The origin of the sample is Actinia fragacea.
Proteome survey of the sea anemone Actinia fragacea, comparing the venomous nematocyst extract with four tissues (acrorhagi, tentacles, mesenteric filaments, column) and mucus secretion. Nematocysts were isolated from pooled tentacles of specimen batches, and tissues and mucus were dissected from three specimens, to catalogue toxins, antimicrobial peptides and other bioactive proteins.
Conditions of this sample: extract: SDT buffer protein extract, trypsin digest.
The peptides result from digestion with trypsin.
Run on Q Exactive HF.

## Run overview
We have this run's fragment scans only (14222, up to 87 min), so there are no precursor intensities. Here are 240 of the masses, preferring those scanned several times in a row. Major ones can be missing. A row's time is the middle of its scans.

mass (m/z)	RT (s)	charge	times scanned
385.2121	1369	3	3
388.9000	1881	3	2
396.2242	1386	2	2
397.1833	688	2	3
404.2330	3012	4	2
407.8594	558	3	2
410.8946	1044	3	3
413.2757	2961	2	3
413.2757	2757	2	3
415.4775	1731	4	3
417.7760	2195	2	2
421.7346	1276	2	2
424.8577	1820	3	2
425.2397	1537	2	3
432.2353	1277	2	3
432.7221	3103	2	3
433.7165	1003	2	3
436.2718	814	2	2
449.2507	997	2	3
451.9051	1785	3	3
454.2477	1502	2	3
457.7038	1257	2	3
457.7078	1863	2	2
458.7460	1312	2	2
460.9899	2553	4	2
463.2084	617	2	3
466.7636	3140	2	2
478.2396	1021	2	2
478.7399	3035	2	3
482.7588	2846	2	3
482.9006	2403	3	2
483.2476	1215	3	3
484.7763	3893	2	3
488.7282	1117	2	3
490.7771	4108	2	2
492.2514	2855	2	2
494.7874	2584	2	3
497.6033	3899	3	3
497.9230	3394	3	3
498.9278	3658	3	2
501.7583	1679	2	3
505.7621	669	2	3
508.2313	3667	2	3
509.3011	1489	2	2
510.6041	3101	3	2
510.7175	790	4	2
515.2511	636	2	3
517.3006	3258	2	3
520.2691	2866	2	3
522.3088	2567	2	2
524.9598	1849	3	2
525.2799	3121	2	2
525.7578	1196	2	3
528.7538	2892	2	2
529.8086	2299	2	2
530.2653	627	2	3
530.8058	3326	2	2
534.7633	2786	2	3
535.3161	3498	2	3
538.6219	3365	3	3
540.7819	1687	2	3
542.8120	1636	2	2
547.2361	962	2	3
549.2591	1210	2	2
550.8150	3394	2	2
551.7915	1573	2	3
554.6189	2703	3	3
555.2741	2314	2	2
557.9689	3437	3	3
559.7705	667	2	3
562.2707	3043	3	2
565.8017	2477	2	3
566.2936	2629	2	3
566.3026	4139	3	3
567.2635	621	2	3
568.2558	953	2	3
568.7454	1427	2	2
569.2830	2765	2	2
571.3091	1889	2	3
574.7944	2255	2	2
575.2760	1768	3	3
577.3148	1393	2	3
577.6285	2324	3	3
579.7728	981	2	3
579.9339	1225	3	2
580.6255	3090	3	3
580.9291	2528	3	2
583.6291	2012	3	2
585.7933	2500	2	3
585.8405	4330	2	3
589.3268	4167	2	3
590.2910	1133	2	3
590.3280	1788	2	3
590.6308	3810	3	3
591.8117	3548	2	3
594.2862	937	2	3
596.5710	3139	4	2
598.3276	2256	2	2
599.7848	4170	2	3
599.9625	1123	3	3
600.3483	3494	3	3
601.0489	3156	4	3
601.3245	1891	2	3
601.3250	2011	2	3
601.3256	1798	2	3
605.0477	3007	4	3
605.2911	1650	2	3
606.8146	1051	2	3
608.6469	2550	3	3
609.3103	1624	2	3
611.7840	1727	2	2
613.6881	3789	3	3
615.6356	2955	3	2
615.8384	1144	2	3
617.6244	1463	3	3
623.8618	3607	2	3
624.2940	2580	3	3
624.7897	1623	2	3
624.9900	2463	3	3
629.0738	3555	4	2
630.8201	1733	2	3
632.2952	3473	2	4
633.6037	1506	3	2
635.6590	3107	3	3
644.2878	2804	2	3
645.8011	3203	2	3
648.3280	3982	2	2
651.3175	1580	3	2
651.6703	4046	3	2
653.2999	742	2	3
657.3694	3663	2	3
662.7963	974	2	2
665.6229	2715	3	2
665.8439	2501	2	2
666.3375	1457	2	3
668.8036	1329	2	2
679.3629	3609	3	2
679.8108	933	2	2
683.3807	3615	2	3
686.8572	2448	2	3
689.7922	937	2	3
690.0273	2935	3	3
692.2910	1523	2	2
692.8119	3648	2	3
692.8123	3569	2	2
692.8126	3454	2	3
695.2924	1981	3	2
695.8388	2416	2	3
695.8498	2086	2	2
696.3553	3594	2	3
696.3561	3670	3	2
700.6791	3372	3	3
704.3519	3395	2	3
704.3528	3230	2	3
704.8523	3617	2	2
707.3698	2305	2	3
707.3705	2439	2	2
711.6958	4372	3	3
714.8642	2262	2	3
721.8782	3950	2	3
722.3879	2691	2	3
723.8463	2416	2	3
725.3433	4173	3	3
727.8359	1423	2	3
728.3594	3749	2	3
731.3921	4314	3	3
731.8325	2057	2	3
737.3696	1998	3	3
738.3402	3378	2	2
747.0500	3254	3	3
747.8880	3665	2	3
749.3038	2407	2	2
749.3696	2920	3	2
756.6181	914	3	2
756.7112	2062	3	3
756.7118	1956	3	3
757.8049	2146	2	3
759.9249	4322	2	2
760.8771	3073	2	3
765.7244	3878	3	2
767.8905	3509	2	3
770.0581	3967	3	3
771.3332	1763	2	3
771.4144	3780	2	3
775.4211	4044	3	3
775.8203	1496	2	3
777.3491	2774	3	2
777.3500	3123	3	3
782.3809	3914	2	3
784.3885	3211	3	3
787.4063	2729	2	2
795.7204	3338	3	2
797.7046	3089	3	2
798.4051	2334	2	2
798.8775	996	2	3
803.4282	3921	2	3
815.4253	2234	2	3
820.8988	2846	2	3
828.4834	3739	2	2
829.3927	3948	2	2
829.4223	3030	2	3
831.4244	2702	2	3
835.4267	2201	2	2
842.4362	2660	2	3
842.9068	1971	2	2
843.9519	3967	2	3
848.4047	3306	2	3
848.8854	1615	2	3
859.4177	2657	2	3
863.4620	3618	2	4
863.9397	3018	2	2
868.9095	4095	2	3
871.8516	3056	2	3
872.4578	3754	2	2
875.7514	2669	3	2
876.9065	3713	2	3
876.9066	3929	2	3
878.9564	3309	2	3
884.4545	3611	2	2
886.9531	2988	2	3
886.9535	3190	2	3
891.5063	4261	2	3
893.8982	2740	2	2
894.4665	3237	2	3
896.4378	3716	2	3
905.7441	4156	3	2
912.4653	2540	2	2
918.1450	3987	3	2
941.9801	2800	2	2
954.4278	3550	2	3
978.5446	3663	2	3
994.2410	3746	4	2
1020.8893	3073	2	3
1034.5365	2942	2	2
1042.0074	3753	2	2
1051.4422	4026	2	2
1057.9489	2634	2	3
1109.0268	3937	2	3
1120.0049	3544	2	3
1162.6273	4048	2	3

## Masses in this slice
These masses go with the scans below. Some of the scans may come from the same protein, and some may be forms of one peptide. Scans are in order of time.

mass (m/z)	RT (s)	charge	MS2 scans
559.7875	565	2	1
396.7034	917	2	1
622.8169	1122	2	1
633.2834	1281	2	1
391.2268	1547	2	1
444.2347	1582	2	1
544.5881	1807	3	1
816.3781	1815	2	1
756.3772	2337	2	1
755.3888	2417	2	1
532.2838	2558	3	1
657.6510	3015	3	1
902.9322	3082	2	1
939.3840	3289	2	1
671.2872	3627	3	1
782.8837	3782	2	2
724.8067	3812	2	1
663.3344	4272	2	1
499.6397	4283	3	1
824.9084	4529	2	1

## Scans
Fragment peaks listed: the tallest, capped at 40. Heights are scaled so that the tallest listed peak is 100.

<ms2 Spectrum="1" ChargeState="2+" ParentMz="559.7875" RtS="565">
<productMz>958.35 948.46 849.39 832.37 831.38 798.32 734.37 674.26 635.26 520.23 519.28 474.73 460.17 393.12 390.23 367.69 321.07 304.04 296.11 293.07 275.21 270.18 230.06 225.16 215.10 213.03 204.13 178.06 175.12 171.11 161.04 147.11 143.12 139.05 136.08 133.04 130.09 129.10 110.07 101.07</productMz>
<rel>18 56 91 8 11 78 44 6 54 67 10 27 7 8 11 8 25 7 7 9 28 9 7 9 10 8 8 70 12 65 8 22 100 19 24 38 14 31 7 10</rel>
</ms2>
Fragment assignments: imm. Q (101.07), y1-H2O (129.10), y1-NH3 (130.09), a2 (143.12), y1 (147.11), b2 (171.11), internal VD (215.10), b3 (270.18), y2 (275.21), y6^2+ (367.69), y3 (390.23), internal DSQE (460.17), y8^2+ (474.73), y4 (519.28), y6 (734.37), y7-H2O (831.38), y7-NH3 (832.37), y7 (849.39), y8 (948.46)
Call: GLVDSQEDKK
Assignment confidence: confident, 99%
Protein: protein disulfide-isomerase (LOC116305384, A0A6P8IV09, Actinia tenebrosa)

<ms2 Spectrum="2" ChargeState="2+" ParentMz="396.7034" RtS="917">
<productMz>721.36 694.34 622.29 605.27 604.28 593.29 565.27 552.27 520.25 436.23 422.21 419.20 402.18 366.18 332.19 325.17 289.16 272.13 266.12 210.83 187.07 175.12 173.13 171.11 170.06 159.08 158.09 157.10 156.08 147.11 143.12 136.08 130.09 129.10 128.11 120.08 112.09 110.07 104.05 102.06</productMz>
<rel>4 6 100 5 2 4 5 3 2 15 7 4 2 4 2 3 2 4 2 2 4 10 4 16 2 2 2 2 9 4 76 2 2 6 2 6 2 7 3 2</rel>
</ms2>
Fragment assignments: imm. E (102.06), imm. R-NH3 (112.09), imm. F (120.08), internal VG-CO (129.10), a2 (143.12), internal VG (157.10), y1-NH3 (158.09), internal GE-CO (159.08), b2 (171.11), y1 (175.12), internal GE (187.07), y2-NH3 (272.13), y2 (289.16), y3-NH3 (419.20), y3 (436.23), y4 (565.27), y5-H2O (604.28), y5-NH3 (605.27), y5 (622.29), y6 (721.36)
Call: AVGEFNR
Assignment confidence: confident, 99%
Protein: Hemicentin-1-like (LOC116297261, A0A6P8I0R0, Actinia tenebrosa)

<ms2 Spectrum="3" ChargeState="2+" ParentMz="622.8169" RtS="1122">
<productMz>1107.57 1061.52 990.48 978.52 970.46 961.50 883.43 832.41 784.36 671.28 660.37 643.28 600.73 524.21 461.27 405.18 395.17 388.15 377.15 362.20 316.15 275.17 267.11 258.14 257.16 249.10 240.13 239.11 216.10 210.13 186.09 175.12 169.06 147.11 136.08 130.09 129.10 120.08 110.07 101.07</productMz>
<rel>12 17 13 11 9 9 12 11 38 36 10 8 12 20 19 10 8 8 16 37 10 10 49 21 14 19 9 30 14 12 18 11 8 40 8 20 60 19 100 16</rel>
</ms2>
Fragment assignments: imm. Q (101.07), imm. H (110.07), imm. F (120.08), y1-H2O (129.10), y1-NH3 (130.09), y1 (147.11), internal SQ (216.10), a2 (239.11), b2-H2O (249.10), y2-H2O (257.16), y2-NH3 (258.14), b2 (267.11), y2 (275.17), y3 (362.20), b3-H2O (377.15), b3 (395.17), internal QEF (405.18), y4 (461.27), b4 (524.21), a5 (643.28), b5 (671.28), b6 (784.36), b7 (883.43), y8-NH3 (961.50), b8 (970.46), y8 (978.52), y9 (1107.57)
Call: HEQEFIVSQK
Assignment confidence: confident, 99%
Protein: Adhesion G protein-coupled receptor B2-like isoform X1 (LOC116303512, A0A6P8IPX3, Actinia tenebrosa)

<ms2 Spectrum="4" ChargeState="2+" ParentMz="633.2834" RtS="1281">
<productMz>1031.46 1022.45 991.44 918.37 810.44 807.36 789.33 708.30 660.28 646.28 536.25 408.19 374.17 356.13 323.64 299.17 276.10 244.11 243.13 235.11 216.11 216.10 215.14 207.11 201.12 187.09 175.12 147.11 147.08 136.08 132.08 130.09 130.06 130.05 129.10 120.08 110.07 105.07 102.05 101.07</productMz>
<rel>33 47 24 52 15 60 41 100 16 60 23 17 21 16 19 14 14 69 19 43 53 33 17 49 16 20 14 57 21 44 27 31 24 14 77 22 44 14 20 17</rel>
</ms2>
Fragment assignments: imm. Q (101.07), y1-H2O (129.10), y1-NH3 (130.09), y1 (147.11), a2 (216.11), b2 (244.11), y3 (408.19), y4 (536.25), y6 (708.30), y7 (807.36), y9 (1022.45)
Call: GWSQVGDQC(cam)TK
Assignment confidence: confident, 99%
Protein: Multiple epidermal growth factor-like domains protein 11 (LOC116297678, A0A6P8IAS3, Actinia tenebrosa)

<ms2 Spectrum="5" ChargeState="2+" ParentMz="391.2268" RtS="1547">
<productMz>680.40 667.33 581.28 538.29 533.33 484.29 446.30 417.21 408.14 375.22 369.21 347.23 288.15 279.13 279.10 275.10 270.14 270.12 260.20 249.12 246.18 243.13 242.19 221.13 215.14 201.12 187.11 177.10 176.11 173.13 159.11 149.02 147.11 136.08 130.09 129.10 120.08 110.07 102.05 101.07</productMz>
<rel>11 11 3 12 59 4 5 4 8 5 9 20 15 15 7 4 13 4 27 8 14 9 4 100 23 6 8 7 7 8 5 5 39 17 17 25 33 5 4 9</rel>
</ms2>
Fragment assignments: imm. F (120.08), y1-H2O (129.10), y1-NH3 (130.09), y1 (147.11), internal SV-CO (159.11), internal VT-CO (173.13), internal SV (187.11), internal VT (201.12), y4-NH3^2+ (215.14), a2 (221.13), y2 (246.18), b2 (249.12), internal SVT-H2O (270.14), internal SVT (288.15), y3 (347.23), b4-H2O (417.21), y4 (446.30), y5 (533.33), y6 (680.40)
Call: TFSVTVK
Assignment confidence: confident, 99%
Protein: Hemicentin-1-like (LOC116297261, A0A6P8I0R0, Actinia tenebrosa)

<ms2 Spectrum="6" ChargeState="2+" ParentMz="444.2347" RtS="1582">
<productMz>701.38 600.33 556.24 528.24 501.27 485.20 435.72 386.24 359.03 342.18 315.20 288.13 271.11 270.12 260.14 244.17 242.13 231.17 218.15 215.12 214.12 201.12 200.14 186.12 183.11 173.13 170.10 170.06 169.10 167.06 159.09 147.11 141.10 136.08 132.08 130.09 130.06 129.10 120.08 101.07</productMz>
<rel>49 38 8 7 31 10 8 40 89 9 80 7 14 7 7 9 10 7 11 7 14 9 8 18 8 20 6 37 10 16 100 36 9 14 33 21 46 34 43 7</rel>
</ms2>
Fragment assignments: y1-H2O (129.10), y1-NH3 (130.09), internal AP-CO (141.10), y1 (147.11), imm. W (159.09), internal AP (169.10), y2-H2O (200.14), y2-NH3 (201.12), y2 (218.15), y5-H2O^2+ (242.13), a2 (260.14), b2-H2O (270.12), b2 (288.13), y3 (315.20), y4 (386.24), prec-NH3^2+ (435.72), y5 (501.27), y6 (600.33), y7 (701.38)
Call: WTVDAPAK
Assignment confidence: confident, 99%
Protein: Hemicentin-1-like (LOC116297261, A0A6P8I0R0, Actinia tenebrosa)

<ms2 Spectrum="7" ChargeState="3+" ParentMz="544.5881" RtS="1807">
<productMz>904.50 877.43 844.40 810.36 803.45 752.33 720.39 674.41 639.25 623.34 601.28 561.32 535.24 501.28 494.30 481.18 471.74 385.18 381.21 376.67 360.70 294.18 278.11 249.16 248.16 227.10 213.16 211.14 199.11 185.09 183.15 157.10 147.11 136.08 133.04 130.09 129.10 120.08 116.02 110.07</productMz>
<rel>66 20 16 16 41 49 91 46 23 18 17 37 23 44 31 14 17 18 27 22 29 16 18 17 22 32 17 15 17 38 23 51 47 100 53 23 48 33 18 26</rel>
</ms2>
Fragment assignments: imm. H (110.07), imm. F (120.08), y1-H2O (129.10), y1-NH3 (130.09), imm. C(cam) (133.04), y1 (147.11), y2 (294.18), y6^2+ (360.70), b8^2+ (376.67), y3 (381.21), y4 (494.30), y5 (623.34), y6 (720.39), b8 (752.33)
Call: LSAHGGNDC(cam)PELSFK
Assignment confidence: confident, 99%
Protein: Hemicentin-1-like (LOC116297261, A0A6P8I0R0, Actinia tenebrosa)

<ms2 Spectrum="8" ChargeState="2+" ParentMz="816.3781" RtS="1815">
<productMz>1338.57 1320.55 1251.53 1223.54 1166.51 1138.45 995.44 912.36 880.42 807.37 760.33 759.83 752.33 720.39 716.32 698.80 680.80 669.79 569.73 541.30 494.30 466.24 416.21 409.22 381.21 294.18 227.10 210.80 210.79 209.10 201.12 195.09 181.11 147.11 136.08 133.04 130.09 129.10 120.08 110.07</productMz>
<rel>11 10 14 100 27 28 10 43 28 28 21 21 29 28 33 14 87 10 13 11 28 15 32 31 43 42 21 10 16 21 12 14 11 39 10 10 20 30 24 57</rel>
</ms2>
Same neutral mass as scan 7, at another charge and at about the same time. Shared peaks include that scan's b8, y1, y2, y3, y4 and y6.
Fragment assignments: imm. H (110.07), imm. F (120.08), y1-H2O (129.10), y1-NH3 (130.09), imm. C(cam) (133.04), y1 (147.11), internal AH-CO (181.11), internal HG (195.09), b2 (201.12), internal AH (209.10), internal PE (227.10), y2 (294.18), y3 (381.21), b4 (409.22), b5 (466.24), y4 (494.30), b11^2+ (569.73), b13^2+ (669.79), y12^2+ (680.80), y13^2+ (716.32), y6 (720.39), b8 (752.33), y14^2+ (759.83), y14^2+ 13C (760.33), prec-H2O^2+ (807.37), y7 (880.42), b9 (912.36), y8 (995.44), b11 (1138.45), y10 (1166.51), y11 (1223.54), b12 (1251.53), b13-H2O (1320.55), b13 (1338.57)
Call: LSAHGGNDC(cam)PELSFK
Assignment confidence: confident, 99%
Protein: Hemicentin-1-like (LOC116297261, A0A6P8I0R0, Actinia tenebrosa)

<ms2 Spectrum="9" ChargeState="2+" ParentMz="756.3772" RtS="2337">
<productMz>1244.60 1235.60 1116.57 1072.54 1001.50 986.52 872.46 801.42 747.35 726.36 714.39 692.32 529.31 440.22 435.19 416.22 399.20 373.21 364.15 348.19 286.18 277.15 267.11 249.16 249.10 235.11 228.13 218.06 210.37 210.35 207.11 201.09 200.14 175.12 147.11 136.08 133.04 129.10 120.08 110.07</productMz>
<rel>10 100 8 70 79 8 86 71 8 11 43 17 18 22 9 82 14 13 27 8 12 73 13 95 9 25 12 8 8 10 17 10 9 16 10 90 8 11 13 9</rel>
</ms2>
Fragment assignments: imm. Y (136.08), y1 (175.12), internal AE (201.09), internal YA-CO (207.11), internal YA (235.11), a2 (249.16), b2 (277.15), internal IYA (348.19), internal YAE (364.15), y4-NH3 (399.20), y4 (416.22), internal YAEA (435.19), b3 (440.22), y5 (529.31), y7 (714.39), y8 (801.42), y9 (872.46), y10 (1001.50), y11 (1072.54), y12 (1235.60)
Call: YIYAEASGQIPGSR
Assignment confidence: confident, 99%
Protein: Plasminogen-like (LOC116303098, A0A6P8ING9, Actinia tenebrosa)

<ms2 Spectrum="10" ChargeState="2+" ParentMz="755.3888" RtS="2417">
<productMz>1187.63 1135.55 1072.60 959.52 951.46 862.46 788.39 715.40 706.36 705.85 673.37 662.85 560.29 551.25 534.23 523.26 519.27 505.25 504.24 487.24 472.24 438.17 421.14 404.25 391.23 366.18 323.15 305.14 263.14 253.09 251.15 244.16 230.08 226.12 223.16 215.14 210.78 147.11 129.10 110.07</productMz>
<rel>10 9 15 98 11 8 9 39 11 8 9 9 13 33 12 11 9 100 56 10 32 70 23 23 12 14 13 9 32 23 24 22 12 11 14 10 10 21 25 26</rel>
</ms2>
Fragment assignments: imm. H (110.07), y1-H2O (129.10), y1 (147.11), internal HD (253.09), b3-H2O (305.14), b3 (323.15), internal HDI (366.18), y4 (404.25), b4-NH3 (421.14), b4 (438.17), y5 (519.27), a5 (523.26), b5-NH3 (534.23), b5 (551.25), y12^2+ (662.85), y7 (715.40), y8 (862.46), y9 (959.52), y10 (1072.60), y11 (1187.63)
Call: ANHDIPFPVDGTVK
Assignment confidence: confident, 99%
Protein: Hemicentin-1-like (LOC116297261, A0A6P8I0R0, Actinia tenebrosa)
Likely co-fragmented peptide: DNGDGTYDIGC(cam)VPK, charge 2, m/z 755.83; its peaks: b2 (230.08), y2 (244.16), y5 (560.29), y6 (673.37), y7 (788.39), y8 (951.46)

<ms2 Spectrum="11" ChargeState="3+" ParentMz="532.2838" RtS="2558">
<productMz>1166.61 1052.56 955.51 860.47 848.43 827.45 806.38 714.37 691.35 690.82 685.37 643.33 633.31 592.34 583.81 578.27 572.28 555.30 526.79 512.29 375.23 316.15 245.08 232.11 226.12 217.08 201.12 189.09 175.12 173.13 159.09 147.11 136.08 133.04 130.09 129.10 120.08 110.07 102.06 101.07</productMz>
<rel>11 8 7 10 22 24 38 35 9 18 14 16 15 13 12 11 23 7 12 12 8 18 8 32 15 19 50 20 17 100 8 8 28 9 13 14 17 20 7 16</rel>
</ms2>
Fragment assignments: imm. Q (101.07), imm. H (110.07), a2 (173.13), y1 (175.12), b2 (201.12), internal PQ (226.12), b3 (316.15), y3 (375.23), y4 (512.29), y9^2+ (526.79), y10^2+ (555.30), y11^2+ (583.81), y5 (643.33), y6 (714.37), y7 (827.45), y8 (955.51), y9 (1052.56), y11 (1166.61)
Call: TVDIGGPQLAMHSIR
Assignment confidence: confident, 99%
Protein: Aspartyl aminopeptidase (LOC116295452, A0A6P8HRV8, Actinia tenebrosa)

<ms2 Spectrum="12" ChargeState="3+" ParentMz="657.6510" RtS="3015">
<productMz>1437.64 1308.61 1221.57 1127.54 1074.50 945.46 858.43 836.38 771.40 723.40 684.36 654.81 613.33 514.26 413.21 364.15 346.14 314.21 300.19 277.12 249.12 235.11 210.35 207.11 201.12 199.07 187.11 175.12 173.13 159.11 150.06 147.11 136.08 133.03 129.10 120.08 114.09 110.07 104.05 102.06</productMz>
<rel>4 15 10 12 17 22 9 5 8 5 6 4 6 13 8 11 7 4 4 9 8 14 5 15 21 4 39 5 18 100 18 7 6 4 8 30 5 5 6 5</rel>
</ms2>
Fragment assignments: imm. E (102.06), imm. H (110.07), imm. F (120.08), y1-H2O (129.10), y1 (147.11), a2 (159.11), internal LS-CO (173.13), b2 (187.11), internal LS (201.12), y3^2+ (207.11), internal SF (235.11), internal FE-CO (249.12), internal FE (277.12), b3 (300.19), internal SFE-H2O (346.14), internal SFE (364.15), y3 (413.21), y4 (514.26), y5 (613.33), y12^2+ (654.81), y6 (684.36), y7 (771.40), y15^2+ (836.38), y8 (858.43), y9 (945.46), y10 (1074.50), y11 (1221.57), y12 (1308.61), y13 (1437.64)
Call: SVLSFESFESSSAVTHEK
Assignment confidence: confident, 99%
Protein: Adhesion G protein-coupled receptor B2-like isoform X1 (LOC116303512, A0A6P8IPX3, Actinia tenebrosa)

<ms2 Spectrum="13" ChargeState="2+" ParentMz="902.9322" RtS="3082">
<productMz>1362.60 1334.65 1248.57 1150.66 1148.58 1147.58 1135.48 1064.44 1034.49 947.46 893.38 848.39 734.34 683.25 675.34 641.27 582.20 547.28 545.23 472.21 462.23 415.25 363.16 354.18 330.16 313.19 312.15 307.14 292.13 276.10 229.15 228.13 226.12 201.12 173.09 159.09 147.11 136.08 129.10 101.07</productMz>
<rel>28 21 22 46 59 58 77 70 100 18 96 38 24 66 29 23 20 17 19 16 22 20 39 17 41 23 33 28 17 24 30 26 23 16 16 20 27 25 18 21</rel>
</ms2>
Fragment assignments: y1-H2O (129.10), y1 (147.11), y2 (307.14), b3-H2O (312.15), b3 (330.16), y4 (582.20), y5 (683.25), y7 (893.38), y9 (1064.44), y10 (1135.48), y11 (1248.57), y12 (1362.60)
Call: LTDLNLAGNPITC(cam)DC(cam)K
Assignment confidence: confident, 99%
Protein: Adhesion G protein-coupled receptor B2-like isoform X1 (LOC116303512, A0A6P8IPX3, Actinia tenebrosa)

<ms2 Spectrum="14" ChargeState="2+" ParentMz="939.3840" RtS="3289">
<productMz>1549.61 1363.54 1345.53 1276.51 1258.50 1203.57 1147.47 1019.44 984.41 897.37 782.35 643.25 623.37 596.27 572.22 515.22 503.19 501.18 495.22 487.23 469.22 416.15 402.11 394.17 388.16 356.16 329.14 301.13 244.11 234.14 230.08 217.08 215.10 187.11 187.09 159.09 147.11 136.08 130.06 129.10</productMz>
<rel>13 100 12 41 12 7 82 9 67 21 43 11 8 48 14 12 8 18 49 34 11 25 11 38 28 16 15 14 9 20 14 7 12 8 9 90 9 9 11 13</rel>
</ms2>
Fragment assignments: y1-H2O (129.10), imm. Y (136.08), y1 (147.11), imm. W (159.09), a2 (187.11), b2 (215.10), internal SE (217.08), internal DGG (230.08), y2 (234.14), internal GW (244.11), internal GGW (301.13), b4 (329.14), internal GGWS (388.16), y3 (394.17), internal DGGW (416.15), a5 (487.23), y4 (495.22), b5 (515.22), y5 (596.27), y6 (782.35), y7 (897.37), y8 (984.41), y9 (1147.47), y10-H2O (1258.50), y10 (1276.51), y11-H2O (1345.53), y11 (1363.54), y12 (1549.61)
Call: VDGGWSEYSDWTTC(cam)SK
Assignment confidence: confident, 99%
Protein: Hemicentin-1-like (LOC116297261, A0A6P8I0R0, Actinia tenebrosa)

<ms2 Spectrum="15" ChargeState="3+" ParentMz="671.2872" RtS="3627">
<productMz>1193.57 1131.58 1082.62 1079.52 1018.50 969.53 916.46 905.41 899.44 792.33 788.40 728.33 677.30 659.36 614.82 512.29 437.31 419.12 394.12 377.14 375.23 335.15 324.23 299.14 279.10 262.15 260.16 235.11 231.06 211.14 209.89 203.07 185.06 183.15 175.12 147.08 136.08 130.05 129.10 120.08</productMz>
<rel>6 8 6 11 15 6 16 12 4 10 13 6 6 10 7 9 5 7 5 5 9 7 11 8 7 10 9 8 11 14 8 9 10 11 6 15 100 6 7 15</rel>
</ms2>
Fragment assignments: imm. F (120.08), imm. Y (136.08), y1 (175.12), a2 (203.07), b2 (231.06), y2 (262.15), internal DY (279.10), y3 (375.23), internal DFN (377.14), b3 (394.12), y4 (512.29), y5 (659.36), y11^2+ (728.33), y6 (788.40), y7-NH3 (899.44), y7 (916.46), y8 (1079.52), y9 (1193.57)
Call: DDYYDFNYQEFHISR
Assignment confidence: confident, 99%
Protein: DBH-like monooxygenase protein 1 homolog (LOC116309060, A0A6P8J5S0, Actinia tenebrosa)

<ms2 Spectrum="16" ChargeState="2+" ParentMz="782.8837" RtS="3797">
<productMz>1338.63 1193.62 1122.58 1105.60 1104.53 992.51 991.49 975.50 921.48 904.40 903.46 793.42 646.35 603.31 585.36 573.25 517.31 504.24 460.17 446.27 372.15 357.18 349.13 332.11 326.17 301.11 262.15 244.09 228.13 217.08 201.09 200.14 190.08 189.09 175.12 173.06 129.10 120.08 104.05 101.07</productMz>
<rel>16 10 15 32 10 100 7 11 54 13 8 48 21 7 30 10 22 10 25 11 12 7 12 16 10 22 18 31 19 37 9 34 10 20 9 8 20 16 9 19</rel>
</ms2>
Fragment assignments: imm. Q (101.07), imm. F (120.08), y1 (175.12), a2 (189.09), internal EA (201.09), b2 (217.08), internal DQ (244.09), y2 (262.15), b3 (332.11), internal DQL (357.18), y4 (446.27), b4 (460.17), y5 (517.31), b5 (573.25), y6 (646.35), y7 (793.42), y8-H2O (903.46), y8 (921.48), y9 (992.51), y10 (1105.60)
Call: SEDQLAQFEAAISR
Assignment confidence: confident, 99%
Protein: Hemicentin-1-like (LOC116297261, A0A6P8I0R0, Actinia tenebrosa)

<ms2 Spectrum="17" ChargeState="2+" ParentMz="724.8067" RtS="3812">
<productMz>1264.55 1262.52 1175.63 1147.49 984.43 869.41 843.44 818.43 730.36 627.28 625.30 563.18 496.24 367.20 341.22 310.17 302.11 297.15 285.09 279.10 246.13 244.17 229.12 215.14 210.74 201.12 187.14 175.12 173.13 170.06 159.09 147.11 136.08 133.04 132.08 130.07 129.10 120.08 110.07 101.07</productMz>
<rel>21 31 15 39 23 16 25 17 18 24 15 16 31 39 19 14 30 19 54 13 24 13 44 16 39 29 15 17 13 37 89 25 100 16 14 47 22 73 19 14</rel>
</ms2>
Fragment assignments: y1-H2O (129.10), imm. Y (136.08), y1 (147.11), imm. W (159.09), internal DY (279.10), b2 (302.11), y2 (310.17), y3 (367.20), y4 (496.24), y5 (627.28), y7 (869.41), y8 (984.43), y9 (1147.49), y10 (1262.52)
Call: WDYDELMEGYK
Assignment confidence: confident, 99%
Protein: Asparagine--tRNA ligase, cytoplasmic (LOC116293898, A0A6P8HQ84, Actinia tenebrosa)

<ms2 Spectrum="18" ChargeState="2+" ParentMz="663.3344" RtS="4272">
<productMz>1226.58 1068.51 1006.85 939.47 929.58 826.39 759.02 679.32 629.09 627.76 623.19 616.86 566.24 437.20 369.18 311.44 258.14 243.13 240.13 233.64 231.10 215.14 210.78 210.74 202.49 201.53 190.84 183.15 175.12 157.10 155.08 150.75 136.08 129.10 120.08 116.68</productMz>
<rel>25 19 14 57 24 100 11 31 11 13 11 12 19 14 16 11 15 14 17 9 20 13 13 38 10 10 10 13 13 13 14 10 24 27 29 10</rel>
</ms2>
Fragment assignments: imm. F (120.08), a2 (129.10), b2 (157.10), y1 (175.12), internal EI-CO (215.14), internal TE (231.10), b3-H2O (240.13), internal EI (243.13), b3 (258.14), b4-H2O (369.18), y3 (437.20), y4 (566.24), y5 (679.32), y6 (826.39), y7 (939.47), y8 (1068.51), y10 (1226.58)
Call: VGTEIFLEMMR
Assignment confidence: confident, 99%
Protein: Uncharacterized protein LOC116307431 (LOC116307431, A0A6P8J1S5, Actinia tenebrosa)

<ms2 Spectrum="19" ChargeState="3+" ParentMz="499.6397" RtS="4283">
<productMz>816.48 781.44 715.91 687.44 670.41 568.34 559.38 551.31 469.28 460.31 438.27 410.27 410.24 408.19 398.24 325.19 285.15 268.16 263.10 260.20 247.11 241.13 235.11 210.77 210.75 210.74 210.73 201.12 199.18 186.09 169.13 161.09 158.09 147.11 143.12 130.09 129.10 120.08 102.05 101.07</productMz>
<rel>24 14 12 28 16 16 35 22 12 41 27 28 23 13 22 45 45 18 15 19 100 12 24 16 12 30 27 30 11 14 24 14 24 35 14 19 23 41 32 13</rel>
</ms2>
Fragment assignments: imm. Q (101.07), imm. E (102.05), y1-H2O (129.10), y1-NH3 (130.09), y1 (147.11), a2 (158.09), b2 (186.09), y2 (260.20), b3 (285.15), b4 (398.24), y4 (460.31), b6-NH3 (551.31), y5 (559.38), b6 (568.34), y6-NH3 (670.41), y6 (687.44), y7 (816.48)
Call: NAVLLGLEQVSIIK
Assignment confidence: confident, 99%
Protein: Dipeptidase (LOC116300606, A0A6P8IF70, Actinia tenebrosa)

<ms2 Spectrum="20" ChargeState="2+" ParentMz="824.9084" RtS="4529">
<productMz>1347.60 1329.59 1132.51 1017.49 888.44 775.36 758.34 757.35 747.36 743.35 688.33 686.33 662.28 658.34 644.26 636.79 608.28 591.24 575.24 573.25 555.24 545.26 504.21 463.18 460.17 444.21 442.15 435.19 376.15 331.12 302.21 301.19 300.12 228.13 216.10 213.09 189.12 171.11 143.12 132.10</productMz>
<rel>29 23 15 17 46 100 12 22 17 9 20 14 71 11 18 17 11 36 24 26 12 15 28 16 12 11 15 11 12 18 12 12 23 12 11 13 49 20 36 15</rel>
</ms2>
Fragment assignments: y1 (132.10), y2-H2O (171.11), y2 (189.12), internal PD (213.09), internal TGG (216.10), internal GGI (228.13), b3 (300.12), y3 (302.21), internal DTGG (331.12), internal PDY (376.15), a4 (435.19), b4 (463.18), internal PDYQ (504.21), internal PDYQA (575.24), b5 (591.24), b6-H2O (644.26), b6 (662.28), internal PDYQAI (688.33), y8-H2O (743.35), a7 (747.36), b7-H2O (757.35), b7-NH3 (758.34), b7 (775.36), b8 (888.44), b9 (1017.49), b10 (1132.51), b13-H2O (1329.59), b13 (1347.60)
Call: SPDYQAIIEDTGGIGL
Assignment confidence: confident, 99%
Protein: Hemicentin-1-like (LOC116297261, A0A6P8I0R0, Actinia tenebrosa)

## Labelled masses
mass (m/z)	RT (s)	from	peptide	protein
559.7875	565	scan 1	GLVDSQEDKK	protein disulfide-isomerase (A0A6P8IV09)
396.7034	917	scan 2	AVGEFNR	Hemicentin-1-like (A0A6P8I0R0)
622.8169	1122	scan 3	HEQEFIVSQK	Adhesion G protein-coupled receptor B2-like isoform X1 (A0A6P8IPX3)
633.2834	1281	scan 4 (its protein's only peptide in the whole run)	GWSQVGDQC(cam)TK	Multiple epidermal growth factor-like domains protein 11 (A0A6P8IAS3) (rests on one peptide)
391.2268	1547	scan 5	TFSVTVK	Hemicentin-1-like (A0A6P8I0R0)
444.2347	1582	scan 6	WTVDAPAK	Hemicentin-1-like (A0A6P8I0R0)
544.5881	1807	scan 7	LSAHGGNDC(cam)PELSFK	Hemicentin-1-like (A0A6P8I0R0)
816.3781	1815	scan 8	LSAHGGNDC(cam)PELSFK	Hemicentin-1-like (A0A6P8I0R0)
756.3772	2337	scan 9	YIYAEASGQIPGSR	Plasminogen-like (A0A6P8ING9)
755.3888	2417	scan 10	ANHDIPFPVDGTVK	Hemicentin-1-like (A0A6P8I0R0)
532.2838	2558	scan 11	TVDIGGPQLAMHSIR	Aspartyl aminopeptidase (A0A6P8HRV8)
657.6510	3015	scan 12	SVLSFESFESSSAVTHEK	Adhesion G protein-coupled receptor B2-like isoform X1 (A0A6P8IPX3)
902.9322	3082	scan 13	LTDLNLAGNPITC(cam)DC(cam)K	Adhesion G protein-coupled receptor B2-like isoform X1 (A0A6P8IPX3)
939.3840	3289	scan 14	VDGGWSEYSDWTTC(cam)SK	Hemicentin-1-like (A0A6P8I0R0)
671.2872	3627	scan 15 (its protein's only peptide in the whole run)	DDYYDFNYQEFHISR	DBH-like monooxygenase protein 1 homolog (A0A6P8J5S0) (rests on one peptide)
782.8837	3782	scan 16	SEDQLAQFEAAISR	Hemicentin-1-like (A0A6P8I0R0)
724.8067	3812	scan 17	WDYDELMEGYK	Asparagine--tRNA ligase, cytoplasmic (A0A6P8HQ84)
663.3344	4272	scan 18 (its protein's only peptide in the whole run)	VGTEIFLEMMR	Uncharacterized protein LOC116307431 (A0A6P8J1S5) (rests on one peptide)
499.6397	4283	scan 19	NAVLLGLEQVSIIK	Dipeptidase (A0A6P8IF70)
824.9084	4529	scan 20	SPDYQAIIEDTGGIGL	Hemicentin-1-like (A0A6P8I0R0)

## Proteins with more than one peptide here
- Scans 2, 5, 6, 7, 8, 10, 14, 16 and 20: 8 peptides of Hemicentin-1-like (LOC116297261, A0A6P8I0R0, Actinia tenebrosa). These scans cover residues 169-184, 623-651, 678-684, 713-728, 775-788, 825-832 and 994-1000 of its 1064 residues.
- Scans 3, 12 and 13: 3 peptides of Adhesion G protein-coupled receptor B2-like isoform X1 (LOC116303512, A0A6P8IPX3, Actinia tenebrosa). These scans cover residues 84-99, 709-718 and 1462-1479 of its 1620 residues.